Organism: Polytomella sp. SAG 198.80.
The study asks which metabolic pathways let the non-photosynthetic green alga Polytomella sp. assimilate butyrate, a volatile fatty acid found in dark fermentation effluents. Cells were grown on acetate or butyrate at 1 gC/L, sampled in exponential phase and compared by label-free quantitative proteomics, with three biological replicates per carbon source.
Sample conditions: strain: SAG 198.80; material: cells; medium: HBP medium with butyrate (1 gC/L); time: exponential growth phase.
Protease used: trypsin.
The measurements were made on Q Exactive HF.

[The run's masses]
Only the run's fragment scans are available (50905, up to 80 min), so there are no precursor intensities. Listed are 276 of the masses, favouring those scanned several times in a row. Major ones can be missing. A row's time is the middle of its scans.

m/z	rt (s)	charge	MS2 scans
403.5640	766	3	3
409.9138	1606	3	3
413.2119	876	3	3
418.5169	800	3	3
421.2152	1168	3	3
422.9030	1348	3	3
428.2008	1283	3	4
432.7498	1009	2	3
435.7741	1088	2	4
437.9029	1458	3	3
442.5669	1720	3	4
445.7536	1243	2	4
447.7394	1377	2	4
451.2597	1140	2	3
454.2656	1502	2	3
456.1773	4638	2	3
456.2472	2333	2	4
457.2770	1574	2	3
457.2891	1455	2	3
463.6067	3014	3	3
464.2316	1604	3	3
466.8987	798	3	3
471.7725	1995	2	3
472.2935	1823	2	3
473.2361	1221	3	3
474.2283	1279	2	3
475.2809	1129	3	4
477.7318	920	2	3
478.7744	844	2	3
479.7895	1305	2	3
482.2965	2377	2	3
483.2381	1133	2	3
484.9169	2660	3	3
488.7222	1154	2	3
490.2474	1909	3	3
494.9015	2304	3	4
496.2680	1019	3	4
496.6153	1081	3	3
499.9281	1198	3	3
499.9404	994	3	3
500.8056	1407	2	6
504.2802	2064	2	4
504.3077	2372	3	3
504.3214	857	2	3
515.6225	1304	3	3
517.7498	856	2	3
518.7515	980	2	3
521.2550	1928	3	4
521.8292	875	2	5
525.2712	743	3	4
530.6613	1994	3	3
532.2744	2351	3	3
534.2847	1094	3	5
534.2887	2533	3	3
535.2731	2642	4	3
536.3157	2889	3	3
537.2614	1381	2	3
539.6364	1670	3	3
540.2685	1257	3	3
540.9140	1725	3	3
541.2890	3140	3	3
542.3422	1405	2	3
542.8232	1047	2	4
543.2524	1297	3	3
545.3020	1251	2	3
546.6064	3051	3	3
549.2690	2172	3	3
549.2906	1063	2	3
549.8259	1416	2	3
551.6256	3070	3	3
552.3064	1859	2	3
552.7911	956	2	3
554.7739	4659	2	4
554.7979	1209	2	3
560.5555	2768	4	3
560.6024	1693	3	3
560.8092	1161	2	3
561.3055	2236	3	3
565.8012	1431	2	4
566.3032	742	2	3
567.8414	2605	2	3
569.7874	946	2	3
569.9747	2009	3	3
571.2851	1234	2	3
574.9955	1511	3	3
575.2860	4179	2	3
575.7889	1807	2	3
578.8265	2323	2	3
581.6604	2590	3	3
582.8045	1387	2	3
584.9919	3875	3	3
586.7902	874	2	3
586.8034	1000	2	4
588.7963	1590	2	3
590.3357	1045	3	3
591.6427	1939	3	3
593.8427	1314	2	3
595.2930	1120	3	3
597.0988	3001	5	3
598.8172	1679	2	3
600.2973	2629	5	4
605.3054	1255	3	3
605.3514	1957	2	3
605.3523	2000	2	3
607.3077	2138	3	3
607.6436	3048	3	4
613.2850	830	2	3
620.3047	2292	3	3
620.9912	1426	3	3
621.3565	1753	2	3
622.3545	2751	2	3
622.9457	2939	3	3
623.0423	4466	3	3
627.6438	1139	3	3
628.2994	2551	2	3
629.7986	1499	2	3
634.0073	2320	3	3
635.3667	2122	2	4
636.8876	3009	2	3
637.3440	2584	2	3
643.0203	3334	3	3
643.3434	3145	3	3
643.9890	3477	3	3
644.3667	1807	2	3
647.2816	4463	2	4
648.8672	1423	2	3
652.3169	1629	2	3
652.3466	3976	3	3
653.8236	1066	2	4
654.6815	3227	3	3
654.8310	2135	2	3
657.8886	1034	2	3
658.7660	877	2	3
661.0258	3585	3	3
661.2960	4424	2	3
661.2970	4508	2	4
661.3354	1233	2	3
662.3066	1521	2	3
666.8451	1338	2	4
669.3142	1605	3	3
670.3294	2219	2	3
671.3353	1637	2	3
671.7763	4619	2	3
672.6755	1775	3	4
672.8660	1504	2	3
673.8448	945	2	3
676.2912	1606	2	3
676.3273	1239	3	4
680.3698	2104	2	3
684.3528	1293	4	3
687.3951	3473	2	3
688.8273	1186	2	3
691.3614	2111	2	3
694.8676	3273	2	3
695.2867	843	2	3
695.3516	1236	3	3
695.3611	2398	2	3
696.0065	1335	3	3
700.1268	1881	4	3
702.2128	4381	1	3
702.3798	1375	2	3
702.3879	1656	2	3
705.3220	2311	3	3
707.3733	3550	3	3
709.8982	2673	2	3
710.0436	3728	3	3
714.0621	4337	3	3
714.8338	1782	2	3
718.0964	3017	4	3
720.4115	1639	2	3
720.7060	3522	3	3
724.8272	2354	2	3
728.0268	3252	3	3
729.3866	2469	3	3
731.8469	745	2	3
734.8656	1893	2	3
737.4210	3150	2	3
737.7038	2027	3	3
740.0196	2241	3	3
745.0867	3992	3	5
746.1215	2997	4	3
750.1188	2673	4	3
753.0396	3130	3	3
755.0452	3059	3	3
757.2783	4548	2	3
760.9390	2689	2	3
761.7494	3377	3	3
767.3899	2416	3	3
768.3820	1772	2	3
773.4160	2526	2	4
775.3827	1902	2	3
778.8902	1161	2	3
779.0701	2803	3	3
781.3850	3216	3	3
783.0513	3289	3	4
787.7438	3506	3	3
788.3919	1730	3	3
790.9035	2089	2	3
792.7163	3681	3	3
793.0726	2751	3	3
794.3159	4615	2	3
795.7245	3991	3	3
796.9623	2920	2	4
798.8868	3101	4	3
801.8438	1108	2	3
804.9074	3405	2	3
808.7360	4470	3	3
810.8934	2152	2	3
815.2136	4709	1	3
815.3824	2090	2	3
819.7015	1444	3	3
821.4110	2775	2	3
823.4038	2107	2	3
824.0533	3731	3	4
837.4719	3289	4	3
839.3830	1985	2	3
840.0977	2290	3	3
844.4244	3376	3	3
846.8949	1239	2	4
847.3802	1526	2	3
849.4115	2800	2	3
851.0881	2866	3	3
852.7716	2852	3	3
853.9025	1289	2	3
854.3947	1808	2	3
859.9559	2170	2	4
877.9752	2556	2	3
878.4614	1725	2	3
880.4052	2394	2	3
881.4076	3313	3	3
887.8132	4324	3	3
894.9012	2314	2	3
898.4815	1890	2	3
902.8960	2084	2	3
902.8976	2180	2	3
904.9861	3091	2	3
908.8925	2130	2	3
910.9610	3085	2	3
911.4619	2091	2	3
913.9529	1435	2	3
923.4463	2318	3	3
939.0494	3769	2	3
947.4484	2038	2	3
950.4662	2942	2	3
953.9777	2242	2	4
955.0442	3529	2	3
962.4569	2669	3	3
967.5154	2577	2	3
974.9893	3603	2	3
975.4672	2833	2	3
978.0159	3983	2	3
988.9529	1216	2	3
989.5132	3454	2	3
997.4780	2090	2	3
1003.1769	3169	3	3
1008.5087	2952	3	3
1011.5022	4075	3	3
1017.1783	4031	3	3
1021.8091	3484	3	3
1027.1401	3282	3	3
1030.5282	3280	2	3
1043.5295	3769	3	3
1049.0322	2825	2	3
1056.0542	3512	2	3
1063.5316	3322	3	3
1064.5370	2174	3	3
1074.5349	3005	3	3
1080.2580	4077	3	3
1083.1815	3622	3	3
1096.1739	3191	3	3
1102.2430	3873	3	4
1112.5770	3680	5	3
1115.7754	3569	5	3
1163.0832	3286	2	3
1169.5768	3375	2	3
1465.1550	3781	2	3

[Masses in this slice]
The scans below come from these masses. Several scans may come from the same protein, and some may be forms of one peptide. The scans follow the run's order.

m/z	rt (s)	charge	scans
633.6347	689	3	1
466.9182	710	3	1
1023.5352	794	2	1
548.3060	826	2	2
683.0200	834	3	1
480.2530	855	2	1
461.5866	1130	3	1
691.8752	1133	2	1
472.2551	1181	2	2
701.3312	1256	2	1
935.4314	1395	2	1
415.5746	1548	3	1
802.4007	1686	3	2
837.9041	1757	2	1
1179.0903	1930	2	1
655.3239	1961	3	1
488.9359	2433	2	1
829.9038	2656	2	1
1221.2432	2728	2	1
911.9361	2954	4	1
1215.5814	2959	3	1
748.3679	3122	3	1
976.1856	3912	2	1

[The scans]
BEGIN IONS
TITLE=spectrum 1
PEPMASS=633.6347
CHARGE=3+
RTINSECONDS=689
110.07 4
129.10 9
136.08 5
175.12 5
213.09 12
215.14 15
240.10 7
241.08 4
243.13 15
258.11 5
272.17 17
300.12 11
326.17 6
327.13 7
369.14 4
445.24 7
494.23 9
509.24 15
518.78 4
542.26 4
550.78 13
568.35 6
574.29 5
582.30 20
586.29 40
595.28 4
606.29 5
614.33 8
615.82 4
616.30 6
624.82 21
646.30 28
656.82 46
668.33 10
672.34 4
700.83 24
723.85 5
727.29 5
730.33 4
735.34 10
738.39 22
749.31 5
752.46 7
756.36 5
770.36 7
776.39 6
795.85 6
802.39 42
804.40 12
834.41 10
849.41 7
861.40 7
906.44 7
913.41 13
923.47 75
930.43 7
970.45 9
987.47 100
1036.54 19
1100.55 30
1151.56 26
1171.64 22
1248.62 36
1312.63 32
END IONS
Likeliest peptide: IEEQSPDIGQGVHGM(ox)GTK
Posterior probability: 90%
Explained peaks:
  110.07 immonium H
  129.10 y1-H2O+
  213.09 int PD
  215.14 a2+
  240.10 int EQ-H2O
  243.13 b2+
  258.11 int EQ
  300.12 int SPD
  326.17 int PDI
  445.24 y5-CH4SO+
  494.23 y10++
  509.24 y5+
  518.78 y11-CH4SO++
  542.26 y11-NH3++
  550.78 y11++
  582.30 y6-CH4SO+
  624.82 y13-CH4SO++
  646.30 y6+
  656.82 y13++
  738.39 y8-CH4SO+
  802.39 y8+
  923.47 y10-CH4SO+
  987.47 y10+
  1100.55 y11+
  1312.63 y13+

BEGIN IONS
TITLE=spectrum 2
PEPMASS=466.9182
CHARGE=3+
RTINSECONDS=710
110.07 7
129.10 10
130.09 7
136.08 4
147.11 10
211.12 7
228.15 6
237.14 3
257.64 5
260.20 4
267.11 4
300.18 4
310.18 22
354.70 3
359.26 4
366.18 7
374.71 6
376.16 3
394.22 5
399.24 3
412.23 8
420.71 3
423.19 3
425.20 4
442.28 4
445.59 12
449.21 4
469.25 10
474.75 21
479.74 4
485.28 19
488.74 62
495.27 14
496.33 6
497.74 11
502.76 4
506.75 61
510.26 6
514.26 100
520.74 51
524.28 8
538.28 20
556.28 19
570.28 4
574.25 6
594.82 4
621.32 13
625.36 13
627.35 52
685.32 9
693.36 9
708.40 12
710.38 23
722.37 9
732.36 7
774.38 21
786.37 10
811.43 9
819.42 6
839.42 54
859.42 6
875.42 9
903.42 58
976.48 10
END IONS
Likeliest peptide: IREDLM(ox)EHVIK
Posterior probability: 99%
Explained peaks:
  110.07 immonium H
  129.10 y1-H2O+
  130.09 y1-NH3+
  147.11 y1+
  257.64 b4++
  260.20 y2+
  359.26 y3+
  366.18 int EHV
  376.16 int DLM(ox)
  399.24 b3+
  445.59 precursor-CH4SO+++
  496.33 y4+
  514.26 b4+
  520.74 b8++
  556.28 y9-H2O++
  570.28 b9++
  625.36 y5+
  627.35 b5+
  708.40 y6-CH4SO+
  710.38 b6-CH4SO+
  774.38 b6+
  839.42 b7-CH4SO+
  903.42 b7+
  976.48 b8-CH4SO+
Likely co-fragmented peptide: ARPSTPTM(ox)LDYK/3 at m/z 465.90, with b2+ 228.15, y2+ 310.18, b4+ 412.23, y3+ 425.20, y5+ 685.32, y6+ 786.37

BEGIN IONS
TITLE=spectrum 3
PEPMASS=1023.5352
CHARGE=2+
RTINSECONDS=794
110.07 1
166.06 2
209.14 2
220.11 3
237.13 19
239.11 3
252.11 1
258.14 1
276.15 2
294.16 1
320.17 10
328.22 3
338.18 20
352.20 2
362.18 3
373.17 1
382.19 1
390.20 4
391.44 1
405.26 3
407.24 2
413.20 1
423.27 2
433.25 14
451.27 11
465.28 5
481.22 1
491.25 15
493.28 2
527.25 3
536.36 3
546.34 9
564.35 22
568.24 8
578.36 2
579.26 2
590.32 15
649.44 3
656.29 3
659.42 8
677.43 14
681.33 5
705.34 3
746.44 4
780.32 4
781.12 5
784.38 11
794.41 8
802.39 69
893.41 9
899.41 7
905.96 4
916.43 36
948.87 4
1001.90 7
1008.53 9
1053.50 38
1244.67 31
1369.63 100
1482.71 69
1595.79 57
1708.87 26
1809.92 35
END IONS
Likeliest peptide: VHTILISTQHNPDVTNEK
Posterior probability: 99%
Explained peaks:
  110.07 immonium H
  209.14 a2+
  237.13 b2+
  239.11 int HT
  252.11 int HN
  258.14 y2-H2O+
  276.15 y2+
  320.17 b3-H2O+
  328.22 int TIL
  338.18 b3+
  352.20 int HTI
  373.17 y3-NH3+
  390.20 y3+
  413.20 int PDVT
  423.27 a4+
  433.25 b4-H2O+
  451.27 b4+
  465.28 int HTIL
  481.22 int TQHN
  491.25 y4+
  527.25 y9++
  536.36 a5+
  546.34 b5-H2O+
  564.35 b5+
  590.32 y5+
  656.29 int PDVTNE
  659.42 b6-H2O+
  677.43 b6+
  705.34 y6+
  746.44 b7-H2O+
  784.38 y7-H2O+
  802.39 y7+
  899.41 y8-NH3+
  916.43 y8+
  1053.50 y9+
  1244.67 b11+
  1369.63 y12+
  1482.71 y13+
  1595.79 y14+
  1708.87 y15+
  1809.92 y16+

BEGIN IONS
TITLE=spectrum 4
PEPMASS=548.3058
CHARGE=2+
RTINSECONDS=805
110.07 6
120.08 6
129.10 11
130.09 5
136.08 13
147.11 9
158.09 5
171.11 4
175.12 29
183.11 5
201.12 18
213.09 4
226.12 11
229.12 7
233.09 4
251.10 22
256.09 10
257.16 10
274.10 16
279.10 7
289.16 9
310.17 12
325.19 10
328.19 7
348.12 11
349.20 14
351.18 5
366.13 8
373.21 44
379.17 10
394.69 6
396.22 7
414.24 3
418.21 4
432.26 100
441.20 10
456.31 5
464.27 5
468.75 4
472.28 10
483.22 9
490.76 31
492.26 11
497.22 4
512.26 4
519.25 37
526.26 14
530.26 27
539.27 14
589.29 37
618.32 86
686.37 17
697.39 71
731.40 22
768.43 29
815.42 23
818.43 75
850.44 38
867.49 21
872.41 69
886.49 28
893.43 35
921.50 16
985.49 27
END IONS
Likeliest peptide: EVVAPQVPEK
Posterior probability: 99%
Explained peaks:
  129.10 y1-H2O+
  130.09 y1-NH3+
  147.11 y1+
  201.12 a2+
  229.12 b2+
  310.17 b3-H2O+
  349.20 y6++
  373.21 y3+
  472.28 y4+
  697.39 y6+
  768.43 y7+
  867.49 y8+

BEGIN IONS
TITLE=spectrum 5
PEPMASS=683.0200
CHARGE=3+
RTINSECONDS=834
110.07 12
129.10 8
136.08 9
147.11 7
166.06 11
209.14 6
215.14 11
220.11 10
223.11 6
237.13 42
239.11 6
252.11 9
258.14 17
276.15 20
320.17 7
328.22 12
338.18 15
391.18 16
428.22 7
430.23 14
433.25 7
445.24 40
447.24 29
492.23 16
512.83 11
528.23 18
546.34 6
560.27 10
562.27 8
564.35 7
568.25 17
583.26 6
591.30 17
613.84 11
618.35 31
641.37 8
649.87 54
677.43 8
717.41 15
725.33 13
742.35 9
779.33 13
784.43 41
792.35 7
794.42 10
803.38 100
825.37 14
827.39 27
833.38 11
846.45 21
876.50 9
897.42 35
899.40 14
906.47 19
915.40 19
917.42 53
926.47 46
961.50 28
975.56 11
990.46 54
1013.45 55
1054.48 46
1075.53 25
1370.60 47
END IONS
Against scan 3, this peptide measures about 0.98 Da heavier. Shared peaks include scan 3's b2+, b3+, b5+, b6+ and y2+. Moved by the same mass: scan 3's y3+ to 391.18, y4+ to 492.23, y5+ to 591.30, y7+ to 803.38, y8+ to 917.42.
Likeliest peptide: VHTILISTQHNPDVTN(deam)EK
Posterior probability: 99%
Explained peaks:
  110.07 immonium H
  129.10 y1-H2O+
  147.11 y1+
  209.14 a2+
  237.13 b2+
  258.14 y2-H2O+
  276.15 y2+
  320.17 b3-H2O+
  328.22 int TIL
  338.18 b3+
  391.18 y3+
  430.23 int ISTQ
  492.23 y4+
  528.23 int PDVTN(deam)
  546.34 b5-H2O+
  564.35 b5+
  583.26 y10-NH3++
  591.30 y5+
  613.84 b11-H2O++
  677.43 b6+
  742.35 y13++
  803.38 y7+
  917.42 y8+
  975.56 b9-H2O+
  1054.48 y9+

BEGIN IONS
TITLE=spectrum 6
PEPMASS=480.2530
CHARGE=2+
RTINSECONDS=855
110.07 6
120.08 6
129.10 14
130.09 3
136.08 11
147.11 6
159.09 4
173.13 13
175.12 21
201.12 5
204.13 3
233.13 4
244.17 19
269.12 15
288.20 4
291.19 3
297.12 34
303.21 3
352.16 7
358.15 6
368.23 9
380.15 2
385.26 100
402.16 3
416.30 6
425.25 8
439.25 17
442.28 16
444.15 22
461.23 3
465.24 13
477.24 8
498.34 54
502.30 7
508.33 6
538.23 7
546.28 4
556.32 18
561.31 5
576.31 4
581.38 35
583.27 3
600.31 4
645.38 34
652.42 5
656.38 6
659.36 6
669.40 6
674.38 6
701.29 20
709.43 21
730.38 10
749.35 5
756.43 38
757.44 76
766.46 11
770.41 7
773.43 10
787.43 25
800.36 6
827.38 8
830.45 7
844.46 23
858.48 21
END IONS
Likeliest peptide: EGGAM(ox)IPIR
Posterior probability: 99%
Explained peaks:
  175.12 y1+
  288.20 y2+
  297.12 b4-H2O+
  368.23 y3-NH3+
  385.26 y3+
  444.15 b5-H2O+
  498.34 y4+
  581.38 y5-CH4SO+
  645.38 y5+
  652.42 y6-CH4SO+
  766.46 y8-CH4SO+
  773.43 y7+
  830.45 y8+

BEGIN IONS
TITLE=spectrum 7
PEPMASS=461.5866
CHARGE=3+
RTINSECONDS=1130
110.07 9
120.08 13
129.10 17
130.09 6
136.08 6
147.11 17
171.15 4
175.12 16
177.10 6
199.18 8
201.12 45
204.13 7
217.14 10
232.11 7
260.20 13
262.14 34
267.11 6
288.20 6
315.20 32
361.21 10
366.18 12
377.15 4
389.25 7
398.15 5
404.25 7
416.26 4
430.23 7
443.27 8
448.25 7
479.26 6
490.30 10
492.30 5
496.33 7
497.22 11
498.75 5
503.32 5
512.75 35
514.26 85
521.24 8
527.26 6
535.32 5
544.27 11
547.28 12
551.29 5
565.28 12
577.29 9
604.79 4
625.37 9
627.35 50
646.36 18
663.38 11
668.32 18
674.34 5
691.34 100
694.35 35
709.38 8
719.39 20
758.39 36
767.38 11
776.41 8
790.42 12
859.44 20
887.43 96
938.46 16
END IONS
Against scan 2, the neutral mass is about 15.99 Da lighter. The peaks in common include that scan's b4+, b5+, y1+, y2+, y4+ and y5+. Shifted by that mass, divided by the ion's charge: scan 2's b6+ to 758.39, b7+ to 887.43, b8++ to 512.75.
Likeliest peptide: IREDLMEHVIK
Posterior probability: 99%
Explained peaks:
  110.07 immonium H
  129.10 y1-H2O+
  130.09 y1-NH3+
  147.11 y1+
  260.20 y2+
  366.18 int EHV
  398.15 int MEH
  479.26 int EHVI
  496.33 y4+
  512.75 b8++
  514.26 b4+
  625.37 y5+
  627.35 b5+
  758.39 b6+
  887.43 b7+

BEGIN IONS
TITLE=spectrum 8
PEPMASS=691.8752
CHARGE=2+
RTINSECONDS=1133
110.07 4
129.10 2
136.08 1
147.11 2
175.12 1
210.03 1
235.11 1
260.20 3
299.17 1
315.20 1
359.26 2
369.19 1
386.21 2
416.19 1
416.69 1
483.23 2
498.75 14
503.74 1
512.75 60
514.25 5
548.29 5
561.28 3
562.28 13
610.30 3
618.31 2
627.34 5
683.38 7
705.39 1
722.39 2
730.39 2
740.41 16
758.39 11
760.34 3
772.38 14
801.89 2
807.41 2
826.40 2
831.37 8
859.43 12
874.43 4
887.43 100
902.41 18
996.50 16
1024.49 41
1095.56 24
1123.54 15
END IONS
Same neutral mass as scan 7, in a different charge state and at about the same time. Shared peaks include that scan's b4+, b5+, b6+, b7+, b8++, y1+ and y2+.
Likeliest peptide: IREDLMEHVIK
Posterior probability: 99%
Explained peaks:
  110.07 immonium H
  129.10 y1-H2O+
  147.11 y1+
  260.20 y2+
  359.26 y3+
  503.74 b8-H2O++
  512.75 b8++
  514.25 b4+
  548.29 y9-H2O++
  562.28 b9++
  610.30 b10-NH3++
  627.34 b5+
  730.39 a6+
  758.39 b6+
  859.43 a7+
  887.43 b7+
  1024.49 b8+
  1095.56 y9-H2O+
  1123.54 b9+
Likely co-fragmented peptide: RPNDYNAAVAGSLGPTVPNR/3 at m/z 690.35, with y1+ 175.12, y3+ 386.21, b4+ 483.23, y6+ 683.38, y7+ 740.41, b6+ 760.34, b7+ 831.37, b8+ 902.41

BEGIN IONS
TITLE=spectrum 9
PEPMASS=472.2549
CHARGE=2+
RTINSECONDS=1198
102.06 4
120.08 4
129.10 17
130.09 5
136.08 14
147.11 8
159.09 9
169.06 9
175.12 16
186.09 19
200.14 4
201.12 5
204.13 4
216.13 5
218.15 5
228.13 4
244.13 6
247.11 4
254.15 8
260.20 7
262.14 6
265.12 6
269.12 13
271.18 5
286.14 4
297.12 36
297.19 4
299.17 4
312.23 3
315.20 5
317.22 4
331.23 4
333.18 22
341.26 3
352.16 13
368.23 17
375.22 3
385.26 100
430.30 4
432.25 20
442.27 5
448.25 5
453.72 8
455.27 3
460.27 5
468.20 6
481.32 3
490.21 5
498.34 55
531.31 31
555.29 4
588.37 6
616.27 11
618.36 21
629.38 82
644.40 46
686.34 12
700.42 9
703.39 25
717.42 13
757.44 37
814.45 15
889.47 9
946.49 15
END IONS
Relative to scan 6, the neutral mass is about 16.00 Da lighter. Recurring here: scan 6's y1+, y3+ and y4+. Moved by the same mass: that scan's y5+ to 629.38, y7+ to 757.44, y8+ to 814.45.
Likeliest peptide: EGGAMIPIR
Posterior probability: 99%
Explained peaks:
  102.06 a1+
  169.06 b2-H2O+
  175.12 y1+
  186.09 int GGA
  271.18 y2-NH3+
  297.12 b4-H2O+
  368.23 y3-NH3+
  385.26 y3+
  455.27 int MIPI
  481.32 y4-NH3+
  498.34 y4+
  629.38 y5+
  700.42 y6+
  757.44 y7+
  814.45 y8+

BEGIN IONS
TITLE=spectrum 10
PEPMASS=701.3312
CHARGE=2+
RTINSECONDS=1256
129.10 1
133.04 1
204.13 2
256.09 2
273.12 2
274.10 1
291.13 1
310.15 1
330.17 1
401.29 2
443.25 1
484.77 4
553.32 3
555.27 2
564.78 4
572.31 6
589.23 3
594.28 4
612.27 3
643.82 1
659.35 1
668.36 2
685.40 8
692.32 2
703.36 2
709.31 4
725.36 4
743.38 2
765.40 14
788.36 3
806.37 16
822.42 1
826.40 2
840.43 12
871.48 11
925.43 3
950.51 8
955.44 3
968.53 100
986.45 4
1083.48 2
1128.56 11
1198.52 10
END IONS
Likeliest peptide: N(deam)GTC(cam)PWLRPDGK
Posterior probability: 99%
Explained peaks:
  129.10 y1-H2O+
  133.04 immonium C(cam)
  204.13 y2+
  256.09 b3-H2O+
  274.10 b3+
  484.77 y8++
  553.32 int PWLR
  564.78 y9++
  572.31 y5+
  643.82 y11++
  685.40 y6+
  692.32 precursor-H2O++
  765.40 int PWLRPD
  871.48 y7+
  950.51 y8-H2O+
  968.53 y8+
  986.45 b8+
  1128.56 y9+
  1198.52 b10+

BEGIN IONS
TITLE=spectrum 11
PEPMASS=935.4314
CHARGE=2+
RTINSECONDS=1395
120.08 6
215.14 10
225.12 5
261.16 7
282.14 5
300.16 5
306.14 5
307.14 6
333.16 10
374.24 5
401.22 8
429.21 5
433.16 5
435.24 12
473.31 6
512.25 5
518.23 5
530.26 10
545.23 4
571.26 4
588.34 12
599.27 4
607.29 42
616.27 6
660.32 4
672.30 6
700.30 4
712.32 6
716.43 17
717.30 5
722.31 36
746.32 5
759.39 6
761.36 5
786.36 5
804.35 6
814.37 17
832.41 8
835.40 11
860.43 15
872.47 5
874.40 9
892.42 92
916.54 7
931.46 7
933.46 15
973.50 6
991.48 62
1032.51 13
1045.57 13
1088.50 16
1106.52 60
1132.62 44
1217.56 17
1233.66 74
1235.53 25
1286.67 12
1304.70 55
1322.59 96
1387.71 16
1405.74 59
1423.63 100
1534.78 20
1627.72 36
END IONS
Likeliest peptide: EIGFTSEDVGLDGDKC(cam)K
Posterior probability: 99%
Explained peaks:
  120.08 immonium F
  215.14 a2+
  225.12 b2-H2O+
  282.14 b3-H2O+
  300.16 b3+
  306.14 int GFT
  307.14 y2+
  429.21 b4-H2O+
  433.16 int TSED
  435.24 y3+
  530.26 b5-H2O+
  607.29 y5+
  712.32 y13++
  722.31 y6+
  835.40 y7+
  874.40 y8-H2O+
  892.42 y8+
  991.48 y9+
  1088.50 y10-H2O+
  1106.52 y10+
  1217.56 y11-H2O+
  1322.59 y12+
  1423.63 y13+
  1627.72 y15+

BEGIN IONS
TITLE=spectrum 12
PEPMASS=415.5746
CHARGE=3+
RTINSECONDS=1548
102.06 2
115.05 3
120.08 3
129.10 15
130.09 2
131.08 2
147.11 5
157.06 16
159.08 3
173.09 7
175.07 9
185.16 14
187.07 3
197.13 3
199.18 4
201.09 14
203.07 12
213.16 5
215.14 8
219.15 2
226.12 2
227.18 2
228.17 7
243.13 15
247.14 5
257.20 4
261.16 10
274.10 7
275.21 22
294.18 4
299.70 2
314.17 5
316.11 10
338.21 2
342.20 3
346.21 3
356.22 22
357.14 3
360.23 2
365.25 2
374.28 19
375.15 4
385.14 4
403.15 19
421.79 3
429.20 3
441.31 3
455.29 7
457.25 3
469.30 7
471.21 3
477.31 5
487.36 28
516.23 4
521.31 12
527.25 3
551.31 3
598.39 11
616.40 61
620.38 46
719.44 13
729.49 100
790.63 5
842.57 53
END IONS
Likeliest peptide: SDAEILEIVKK
Posterior probability: 99%
Explained peaks:
  102.06 immonium E
  129.10 y1-H2O+
  130.09 y1-NH3+
  147.11 y1+
  159.08 int DA-CO
  173.09 int AE-CO
  175.07 a2+
  185.16 int IV-CO
  187.07 int DA
  199.18 int IL-CO
  201.09 int AE
  203.07 b2+
  213.16 int IV
  215.14 int EI-CO
  227.18 int IL
  228.17 int VK
  243.13 int EI
  257.20 y2-H2O+
  274.10 b3+
  275.21 y2+
  299.70 y5-H2O++
  314.17 int AEI
  316.11 int DAE
  338.21 int EIL-H2O
  342.20 int EIV
  356.22 int EIL
  365.25 y6++
  374.28 y3+
  375.15 a4+
  385.14 b4-H2O+
  403.15 b4+
  421.79 y7++
  429.20 int DAEI
  455.29 int LEIV
  469.30 int ILEI
  477.31 y8-H2O++
  487.36 y4+
  516.23 b5+
  598.39 y5-H2O+
  616.40 y5+
  729.49 y6+
  842.57 y7+

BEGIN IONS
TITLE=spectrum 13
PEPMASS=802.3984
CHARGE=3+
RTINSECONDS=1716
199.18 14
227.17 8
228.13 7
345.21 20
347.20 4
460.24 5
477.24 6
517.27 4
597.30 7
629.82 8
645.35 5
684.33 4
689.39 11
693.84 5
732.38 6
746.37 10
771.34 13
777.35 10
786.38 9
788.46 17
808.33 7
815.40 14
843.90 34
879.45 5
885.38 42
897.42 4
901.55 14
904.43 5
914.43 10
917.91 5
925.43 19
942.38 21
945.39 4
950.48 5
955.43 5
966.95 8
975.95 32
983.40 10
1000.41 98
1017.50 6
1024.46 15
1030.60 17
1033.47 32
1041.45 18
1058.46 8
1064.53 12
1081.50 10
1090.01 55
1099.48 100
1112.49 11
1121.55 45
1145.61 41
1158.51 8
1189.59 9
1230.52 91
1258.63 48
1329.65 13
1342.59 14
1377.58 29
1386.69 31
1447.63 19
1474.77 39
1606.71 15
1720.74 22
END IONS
Likeliest peptide: IIIDTYGGWGAHGGGAFSGKDPTK
Posterior probability: 99%
Explained peaks:
  199.18 a2+
  227.17 b2+
  345.21 y3+
  460.24 y4+
  629.82 y13++
  645.35 y6+
  693.84 y15++
  732.38 y7+
  815.40 y17++
  843.90 y18++
  879.45 y8+
  925.43 y19++
  950.48 y9+
  966.95 y20-H2O++
  975.95 y20++
  1024.46 y21-H2O++
  1033.47 y21++
  1064.53 y11+
  1081.50 y22-NH3++
  1090.01 y22++
  1121.55 y12+
  1329.65 y14+
  1386.69 y15+
Likely co-fragmented peptide: KSEIDEIVLVGGSTR/2 at m/z 801.93, with y5+ 477.24, y7+ 689.39, y8+ 788.46, y9+ 901.55, y11+ 1145.61, y14+ 1474.77

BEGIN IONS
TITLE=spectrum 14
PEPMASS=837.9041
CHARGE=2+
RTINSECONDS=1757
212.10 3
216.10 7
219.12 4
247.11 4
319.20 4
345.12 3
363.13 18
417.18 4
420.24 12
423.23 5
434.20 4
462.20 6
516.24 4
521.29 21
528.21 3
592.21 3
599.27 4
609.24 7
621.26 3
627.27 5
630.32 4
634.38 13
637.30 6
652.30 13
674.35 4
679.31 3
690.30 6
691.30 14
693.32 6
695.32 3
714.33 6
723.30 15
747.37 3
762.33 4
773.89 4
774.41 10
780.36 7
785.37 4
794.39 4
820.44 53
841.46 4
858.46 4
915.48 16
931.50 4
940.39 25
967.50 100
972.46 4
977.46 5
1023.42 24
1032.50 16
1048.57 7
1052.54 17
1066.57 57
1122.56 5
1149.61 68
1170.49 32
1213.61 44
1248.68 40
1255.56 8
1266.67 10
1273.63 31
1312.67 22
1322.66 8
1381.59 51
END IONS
Likeliest peptide: TNM(ox)VM(ox)VFGEITTTAK
Posterior probability: 99%
Explained peaks:
  216.10 b2+
  219.12 int M(ox)V-CO
  247.11 int M(ox)V
  319.20 y3+
  345.12 b3-H2O+
  363.13 b3+
  420.24 y4+
  434.20 a4+
  462.20 b4+
  521.29 y5+
  592.21 b5-NH3+
  609.24 b5+
  634.38 y6+
  820.44 y8+
  967.50 y9+
  1023.42 b9-H2O+
  1066.57 y10+
  1149.61 y11-CH4SO+
  1213.61 y11+
  1248.68 y12-CH4SO+
  1255.56 b11+
  1312.67 y12+

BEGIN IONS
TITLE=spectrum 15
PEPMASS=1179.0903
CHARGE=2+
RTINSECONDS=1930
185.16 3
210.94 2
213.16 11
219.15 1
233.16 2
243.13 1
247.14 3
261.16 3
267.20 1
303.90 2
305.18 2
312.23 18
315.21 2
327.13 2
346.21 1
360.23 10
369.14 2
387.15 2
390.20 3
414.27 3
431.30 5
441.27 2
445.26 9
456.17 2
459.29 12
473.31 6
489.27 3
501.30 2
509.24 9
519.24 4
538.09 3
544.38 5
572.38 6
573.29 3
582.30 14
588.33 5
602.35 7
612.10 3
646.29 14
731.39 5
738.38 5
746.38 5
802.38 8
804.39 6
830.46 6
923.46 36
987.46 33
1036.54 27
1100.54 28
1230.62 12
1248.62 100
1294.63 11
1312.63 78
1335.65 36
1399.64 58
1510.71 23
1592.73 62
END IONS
Against scan 1, the neutral mass is about 458.28 Da heavier. Recurring here: scan 1's y5+, y6+, y8+, y10+, y11+ and y13+.
Likeliest peptide: VLVFIEEQSPDIGQGVHGM(ox)GTK
Posterior probability: 99%
Explained peaks:
  185.16 a2+
  213.16 b2+
  219.15 int VF-CO
  233.16 int FI-CO
  243.13 int IE
  247.14 int VF
  261.16 int FI
  305.18 y3+
  312.23 b3+
  360.23 int LVF
  390.20 int FIE
  431.30 a4+
  459.29 b4+
  473.31 int LVFI
  489.27 int VFIE
  509.24 y5+
  572.38 b5+
  582.30 y6-CH4SO+
  646.29 y6+
  802.38 y8+
  830.46 b7+
  987.46 y10+
  1036.54 y11-CH4SO+
  1100.54 y11+
  1248.62 y13-CH4SO+
  1294.63 y13-H2O+
  1312.63 y13+
  1335.65 y14-CH4SO+
  1399.64 y14+

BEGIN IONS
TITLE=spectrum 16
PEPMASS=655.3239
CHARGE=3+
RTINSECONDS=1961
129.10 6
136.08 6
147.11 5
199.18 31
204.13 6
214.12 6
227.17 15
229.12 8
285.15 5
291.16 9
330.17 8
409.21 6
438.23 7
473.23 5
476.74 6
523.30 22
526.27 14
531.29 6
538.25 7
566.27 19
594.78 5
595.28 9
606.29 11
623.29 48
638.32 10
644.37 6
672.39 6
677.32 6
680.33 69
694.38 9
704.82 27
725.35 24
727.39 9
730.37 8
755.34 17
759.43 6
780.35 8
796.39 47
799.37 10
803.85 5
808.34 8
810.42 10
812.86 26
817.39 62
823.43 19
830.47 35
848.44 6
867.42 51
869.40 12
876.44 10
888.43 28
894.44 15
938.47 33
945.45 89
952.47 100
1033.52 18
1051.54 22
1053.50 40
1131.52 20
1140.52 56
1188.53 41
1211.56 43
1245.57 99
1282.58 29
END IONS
Against scan 13, the neutral mass is about 441.22 Da lighter. Shared peaks include that scan's b2+. Shifted by that mass: scan 13's y6+ to 204.13 (y2+ here), y7+ to 291.16 (y3+ here), y8+ to 438.23 (y4+ here), y12+ to 680.33 (y8+ here), y14+ to 888.43 (y10+ here).
Likeliest peptide: IIIDTYGGWGAHGGGAFSGK
Posterior probability: 99%
Explained peaks:
  129.10 y1-H2O+
  136.08 immonium Y
  147.11 y1+
  199.18 a2+
  204.13 y2+
  227.17 b2+
  229.12 int ID
  291.16 y3+
  330.17 int IDT
  438.23 y4+
  473.23 y11++
  566.27 y12++
  594.78 y13++
  606.29 y7-NH3+
  623.29 y14++
  680.33 y8+
  704.82 y15++
  755.34 y16++
  799.37 y9-H2O+
  803.85 y17-H2O++
  812.86 y17++
  817.39 y9+
  869.40 y18++
  888.43 y10+
  945.45 y11+
  1131.52 y12+
  1188.53 y13+
  1245.57 y14+

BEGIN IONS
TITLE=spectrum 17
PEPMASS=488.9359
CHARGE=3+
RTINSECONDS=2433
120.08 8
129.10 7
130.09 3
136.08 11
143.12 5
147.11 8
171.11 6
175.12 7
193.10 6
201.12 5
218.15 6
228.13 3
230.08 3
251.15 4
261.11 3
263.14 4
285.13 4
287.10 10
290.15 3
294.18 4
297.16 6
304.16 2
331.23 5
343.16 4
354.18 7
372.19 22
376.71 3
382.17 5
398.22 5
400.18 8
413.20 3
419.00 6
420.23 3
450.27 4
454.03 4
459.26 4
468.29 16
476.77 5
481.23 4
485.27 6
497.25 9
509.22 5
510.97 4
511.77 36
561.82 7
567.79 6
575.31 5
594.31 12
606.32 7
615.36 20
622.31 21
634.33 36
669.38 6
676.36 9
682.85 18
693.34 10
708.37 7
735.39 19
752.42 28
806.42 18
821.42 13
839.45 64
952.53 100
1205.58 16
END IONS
Likeliest peptide: LLDNGLRNAFGFK
Posterior probability: 40%
Also possible: another sequence or form (prob. 60%)
Explained peaks:
  120.08 immonium F
  129.10 y1-H2O+
  130.09 y1-NH3+
  147.11 y1+
  287.10 int DNG
  294.18 y2+
  343.16 int LDN
  400.18 int LDNG
  420.23 y7++
  476.77 y8++
  676.36 y12++
  839.45 y7+
  952.53 y8+

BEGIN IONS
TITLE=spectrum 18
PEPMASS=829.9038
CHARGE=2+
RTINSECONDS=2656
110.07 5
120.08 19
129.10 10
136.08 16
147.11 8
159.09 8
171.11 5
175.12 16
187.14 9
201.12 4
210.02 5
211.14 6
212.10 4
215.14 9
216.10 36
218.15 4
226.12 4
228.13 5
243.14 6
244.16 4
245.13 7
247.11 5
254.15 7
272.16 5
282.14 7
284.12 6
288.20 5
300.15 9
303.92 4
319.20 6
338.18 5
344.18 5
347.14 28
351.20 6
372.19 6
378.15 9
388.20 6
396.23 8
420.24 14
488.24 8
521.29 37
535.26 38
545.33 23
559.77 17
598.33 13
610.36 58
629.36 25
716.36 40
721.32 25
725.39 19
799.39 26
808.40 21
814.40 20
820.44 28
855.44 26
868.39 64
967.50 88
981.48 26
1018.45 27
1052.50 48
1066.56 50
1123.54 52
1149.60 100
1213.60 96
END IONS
Relative to scan 14, the neutral mass is about 16.00 Da lighter. Recurring here: that scan's b2+, y3+, y4+, y5+, y8+, y9+, y10+ and y11+. Shifted by that mass: scan 14's b3+ to 347.14.
Likeliest peptide: TNMVM(ox)VFGEITTTAK
Posterior probability: 90%
Explained peaks:
  120.08 immonium F
  129.10 y1-H2O+
  147.11 y1+
  201.12 y2-NH3+
  216.10 b2+
  218.15 y2+
  282.14 int GEI-H2O
  300.15 int GEI
  319.20 y3+
  347.14 b3+
  420.24 y4+
  521.29 y5+
  820.44 y8+
  967.50 y9+
  1066.56 y10+
  1149.60 y11-CH4SO+
  1213.60 y11+

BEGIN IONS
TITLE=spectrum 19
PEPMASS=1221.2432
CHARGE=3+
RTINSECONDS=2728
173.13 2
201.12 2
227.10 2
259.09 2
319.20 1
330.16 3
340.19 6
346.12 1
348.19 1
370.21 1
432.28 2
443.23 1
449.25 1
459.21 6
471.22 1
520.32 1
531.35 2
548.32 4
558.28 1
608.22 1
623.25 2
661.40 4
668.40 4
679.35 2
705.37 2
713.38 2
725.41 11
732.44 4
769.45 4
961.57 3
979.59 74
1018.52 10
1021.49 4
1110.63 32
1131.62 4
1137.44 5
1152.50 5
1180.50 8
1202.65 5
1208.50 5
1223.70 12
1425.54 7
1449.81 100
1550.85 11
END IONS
Likeliest peptide: SLEEVGAGDQGHM(ox)FGYATDETPELMPLTHVLATK picked at isotope +1
Posterior probability: 85%
Also possible: another sequence or form (prob. 15%)
Explained peaks:
  173.13 a2+
  201.12 b2+
  227.10 int PE
  259.09 int EE
  319.20 y3+
  330.16 b3+
  340.19 int PEL
  346.12 int TDE
  432.28 y4+
  443.23 int MPLT
  449.25 int PLTH
  459.21 b4+
  471.22 int PELM
  531.35 y5+
  548.32 int PLTHV
  558.28 b5+
  661.40 int PLTHVL
  668.40 y6+
  725.41 y13++
  769.45 y7+
  961.57 y9-H2O+
  979.59 y9+
  1110.63 y10+
  1180.50 b12+
  1223.70 y11+
  1449.81 y13+
  1550.85 y14+

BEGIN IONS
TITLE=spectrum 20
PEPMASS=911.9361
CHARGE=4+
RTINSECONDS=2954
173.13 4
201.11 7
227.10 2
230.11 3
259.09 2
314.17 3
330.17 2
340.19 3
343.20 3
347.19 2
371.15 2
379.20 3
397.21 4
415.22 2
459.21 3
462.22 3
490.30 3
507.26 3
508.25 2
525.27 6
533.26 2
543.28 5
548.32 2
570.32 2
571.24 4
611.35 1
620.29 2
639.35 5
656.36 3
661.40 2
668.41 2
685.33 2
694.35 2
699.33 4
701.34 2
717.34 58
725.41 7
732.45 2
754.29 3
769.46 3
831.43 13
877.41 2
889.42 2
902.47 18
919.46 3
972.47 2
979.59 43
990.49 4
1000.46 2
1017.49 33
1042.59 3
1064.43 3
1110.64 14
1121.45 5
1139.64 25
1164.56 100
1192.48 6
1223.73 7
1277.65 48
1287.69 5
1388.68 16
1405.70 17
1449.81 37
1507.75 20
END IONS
Likeliest peptide: SLEEVGAGDQGHMFGYATDETPELMPLTHVLATK
Posterior probability: 60%
Also possible: another sequence or form (prob. 40%)
Explained peaks:
  173.13 a2+
  330.17 b3+
  340.19 int PEL
  459.21 b4+
  490.30 y9++
  548.32 int PLTHV
  661.40 int PLTHVL
  668.41 y6+
  725.41 y13++
  769.46 y7+
  979.59 y9+
  1110.64 y10+
  1223.73 y11+
  1449.81 y13+

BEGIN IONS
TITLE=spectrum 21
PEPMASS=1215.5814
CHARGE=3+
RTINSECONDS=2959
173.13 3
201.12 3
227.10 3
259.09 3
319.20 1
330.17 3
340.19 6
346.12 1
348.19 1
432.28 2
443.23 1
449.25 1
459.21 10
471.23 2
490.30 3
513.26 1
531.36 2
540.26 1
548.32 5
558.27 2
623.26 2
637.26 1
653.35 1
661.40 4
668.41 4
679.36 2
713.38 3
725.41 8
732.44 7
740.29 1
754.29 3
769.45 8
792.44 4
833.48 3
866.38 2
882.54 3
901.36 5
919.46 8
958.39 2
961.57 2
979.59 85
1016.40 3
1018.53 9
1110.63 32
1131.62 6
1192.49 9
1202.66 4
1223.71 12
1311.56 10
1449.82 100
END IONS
Likeliest peptide: SLEEVGAGDQGHMFGYATDETPELMPLTHVLATK
Posterior probability: 90%
Explained peaks:
  173.13 a2+
  201.12 b2+
  227.10 int PE
  319.20 y3+
  330.17 b3+
  340.19 int PEL
  346.12 int TDE
  432.28 y4+
  443.23 int MPLT
  449.25 int PLTH
  459.21 b4+
  471.23 int PELM
  490.30 y9++
  540.26 b5-H2O+
  548.32 int PLTHV
  558.27 b5+
  661.40 int PLTHVL
  668.41 y6+
  725.41 y13++
  769.45 y7+
  866.38 b17-H2O++
  882.54 y8+
  961.57 y9-H2O+
  979.59 y9+
  1110.63 y10+
  1223.71 y11+
  1311.56 b13+
  1449.82 y13+

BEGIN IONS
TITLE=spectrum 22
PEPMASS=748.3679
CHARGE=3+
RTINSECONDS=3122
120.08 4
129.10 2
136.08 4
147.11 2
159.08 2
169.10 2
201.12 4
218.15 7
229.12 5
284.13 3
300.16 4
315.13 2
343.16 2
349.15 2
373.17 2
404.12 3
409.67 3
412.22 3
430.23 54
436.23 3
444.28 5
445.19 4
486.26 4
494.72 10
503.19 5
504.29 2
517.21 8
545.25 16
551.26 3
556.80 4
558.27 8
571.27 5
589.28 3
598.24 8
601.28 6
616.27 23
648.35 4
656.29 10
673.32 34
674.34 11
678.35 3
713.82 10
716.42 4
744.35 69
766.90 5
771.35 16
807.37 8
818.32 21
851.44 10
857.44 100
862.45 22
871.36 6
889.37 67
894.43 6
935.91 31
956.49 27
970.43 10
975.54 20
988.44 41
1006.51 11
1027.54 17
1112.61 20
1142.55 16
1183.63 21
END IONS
Likeliest peptide: LC(cam)DQVSDAVLDAVLAQDPDAK
Posterior probability: 98%
Explained peaks:
  129.10 y1-H2O+
  147.11 y1+
  201.12 y2-NH3+
  218.15 y2+
  229.12 int LD
  284.13 int PDA
  300.16 int LDA
  315.13 int AQD
  343.16 int DQV
  373.17 int VSDA
  404.12 int C(cam)DQ
  412.22 y4-H2O+
  430.23 y4+
  503.19 int C(cam)DQV
  517.21 b4+
  545.25 y5+
  616.27 b5+
  656.29 y6-NH3+
  673.32 y6+
  744.35 y7+
  818.32 b7+
  857.44 y8+
  871.36 b8-H2O+
  889.37 b8+
  956.49 y9+
  970.43 b9-H2O+
  988.44 b9+
  1027.54 y10+
  1142.55 y11+

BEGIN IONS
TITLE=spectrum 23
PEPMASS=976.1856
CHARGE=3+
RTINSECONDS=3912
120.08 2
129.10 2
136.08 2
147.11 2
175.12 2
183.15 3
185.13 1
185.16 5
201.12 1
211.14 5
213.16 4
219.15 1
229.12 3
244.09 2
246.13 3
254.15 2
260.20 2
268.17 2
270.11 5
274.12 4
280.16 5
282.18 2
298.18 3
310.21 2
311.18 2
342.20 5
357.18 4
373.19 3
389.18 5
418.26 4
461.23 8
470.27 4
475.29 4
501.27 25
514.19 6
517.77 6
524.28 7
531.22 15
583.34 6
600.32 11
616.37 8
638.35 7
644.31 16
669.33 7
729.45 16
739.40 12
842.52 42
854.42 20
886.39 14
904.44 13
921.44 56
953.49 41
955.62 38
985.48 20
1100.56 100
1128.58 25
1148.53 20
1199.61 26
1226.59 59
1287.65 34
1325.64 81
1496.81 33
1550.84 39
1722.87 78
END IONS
Likeliest peptide: C(cam)IVQVSYAIAVPEPLSVFVDTYGTGIK
Posterior probability: 90%
Explained peaks:
  120.08 immonium F
  129.10 y1-H2O+
  136.08 immonium Y
  147.11 y1+
  183.15 int PL-CO
  185.13 int AI
  201.12 y4-NH3++
  211.14 int PL
  246.13 a2+
  260.20 y2+
  268.17 int AVP
  274.12 b2+
  280.16 int PLS-H2O
  298.18 int PLS
  373.19 b3+
  418.26 y4+
  475.29 y5+
  600.32 b5+
  638.35 y6+
  669.33 b6-H2O+
  739.40 y7+
  854.42 y8+
  904.44 b8-NH3+
  921.44 b8+
  953.49 y9+
  1100.56 y10+
  1199.61 y11+
  1496.81 y14+
  1722.87 y16+
Likely co-fragmented peptide: LVEVGC(cam)NHVFAVPGDFNLLLLDQLIK/3 at m/z 975.20, with b2+ 213.16, b3+ 342.20, y5+ 616.37, y6+ 729.45, b11+ 1226.59

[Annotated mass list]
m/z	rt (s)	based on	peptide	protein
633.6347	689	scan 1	IEEQSPDIGQGVHGM(ox)GTK	S-adenosylmethionine synthase (A0A7S0YBR9)
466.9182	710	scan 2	IREDLM(ox)EHVIK	S-adenosylmethionine synthase (A0A7S0YBR9)
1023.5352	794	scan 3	VHTILISTQHNPDVTNEK	S-adenosylmethionine synthase (A0A7S0YBR9)
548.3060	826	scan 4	EVVAPQVPEK	Squalene monooxygenase (A0A7S0YK51)
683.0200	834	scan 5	VHTILISTQHNPDVTN(deam)EK	S-adenosylmethionine synthase (A0A7S0YBR9)
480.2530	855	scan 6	EGGAM(ox)IPIR	S-adenosylmethionine synthase (A0A7S0YBR9)
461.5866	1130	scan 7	IREDLMEHVIK	S-adenosylmethionine synthase (A0A7S0YBR9)
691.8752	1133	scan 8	IREDLMEHVIK	S-adenosylmethionine synthase (A0A7S0YBR9)
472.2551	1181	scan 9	EGGAMIPIR	S-adenosylmethionine synthase (A0A7S0YBR9)
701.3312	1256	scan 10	N(deam)GTC(cam)PWLRPDGK	S-adenosylmethionine synthase (A0A7S0YBR9)
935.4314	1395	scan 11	EIGFTSEDVGLDGDKC(cam)K	S-adenosylmethionine synthase (A0A7S0YBR9)
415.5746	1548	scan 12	SDAEILEIVKK	S-adenosylmethionine synthase (A0A7S0YBR9)
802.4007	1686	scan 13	IIIDTYGGWGAHGGGAFSGKDPTK	S-adenosylmethionine synthase (A0A7S0YBR9)
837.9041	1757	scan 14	TNM(ox)VM(ox)VFGEITTTAK	S-adenosylmethionine synthase (A0A7S0YBR9)
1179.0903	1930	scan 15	VLVFIEEQSPDIGQGVHGM(ox)GTK	S-adenosylmethionine synthase (A0A7S0YBR9)
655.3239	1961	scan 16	IIIDTYGGWGAHGGGAFSGK	S-adenosylmethionine synthase (A0A7S0YBR9)
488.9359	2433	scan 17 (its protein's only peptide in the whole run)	LLDNGLRNAFGFK (only a guess)	DNA primase (A0A7S0UQK9), if the peptide is right (rests on one peptide)
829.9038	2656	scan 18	TNMVM(ox)VFGEITTTAK	S-adenosylmethionine synthase (A0A7S0YBR9)
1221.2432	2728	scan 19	SLEEVGAGDQGHM(ox)FGYATDETPELMPLTHVLATK picked at isotope +1	S-adenosylmethionine synthase (A0A7S0YBR9)
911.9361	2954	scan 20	SLEEVGAGDQGHMFGYATDETPELMPLTHVLATK (uncertain)	S-adenosylmethionine synthase (A0A7S0YBR9), if the peptide is right
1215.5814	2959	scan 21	SLEEVGAGDQGHMFGYATDETPELMPLTHVLATK	S-adenosylmethionine synthase (A0A7S0YBR9)
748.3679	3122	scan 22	LC(cam)DQVSDAVLDAVLAQDPDAK	S-adenosylmethionine synthase (A0A7S0YBR9)
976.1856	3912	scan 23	C(cam)IVQVSYAIAVPEPLSVFVDTYGTGIK	S-adenosylmethionine synthase (A0A7S0YBR9)

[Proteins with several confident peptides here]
- Scans 1, 2, 3, 5, 6, 7, 8, 9, 10, 11, 12, 13, 14, 15, 16, 18, 19, 21, 22 and 23: 14 peptides of S-adenosylmethionine synthase (PPAR00522_LOCUS7771, A0A7S0YBR9, Polytomella parva). These scans cover residues 22-42, 51-65, 78-150, 161-172, 182-219, 257-280 and 305-342 of its 389 residues. Scan 20 may belong here too.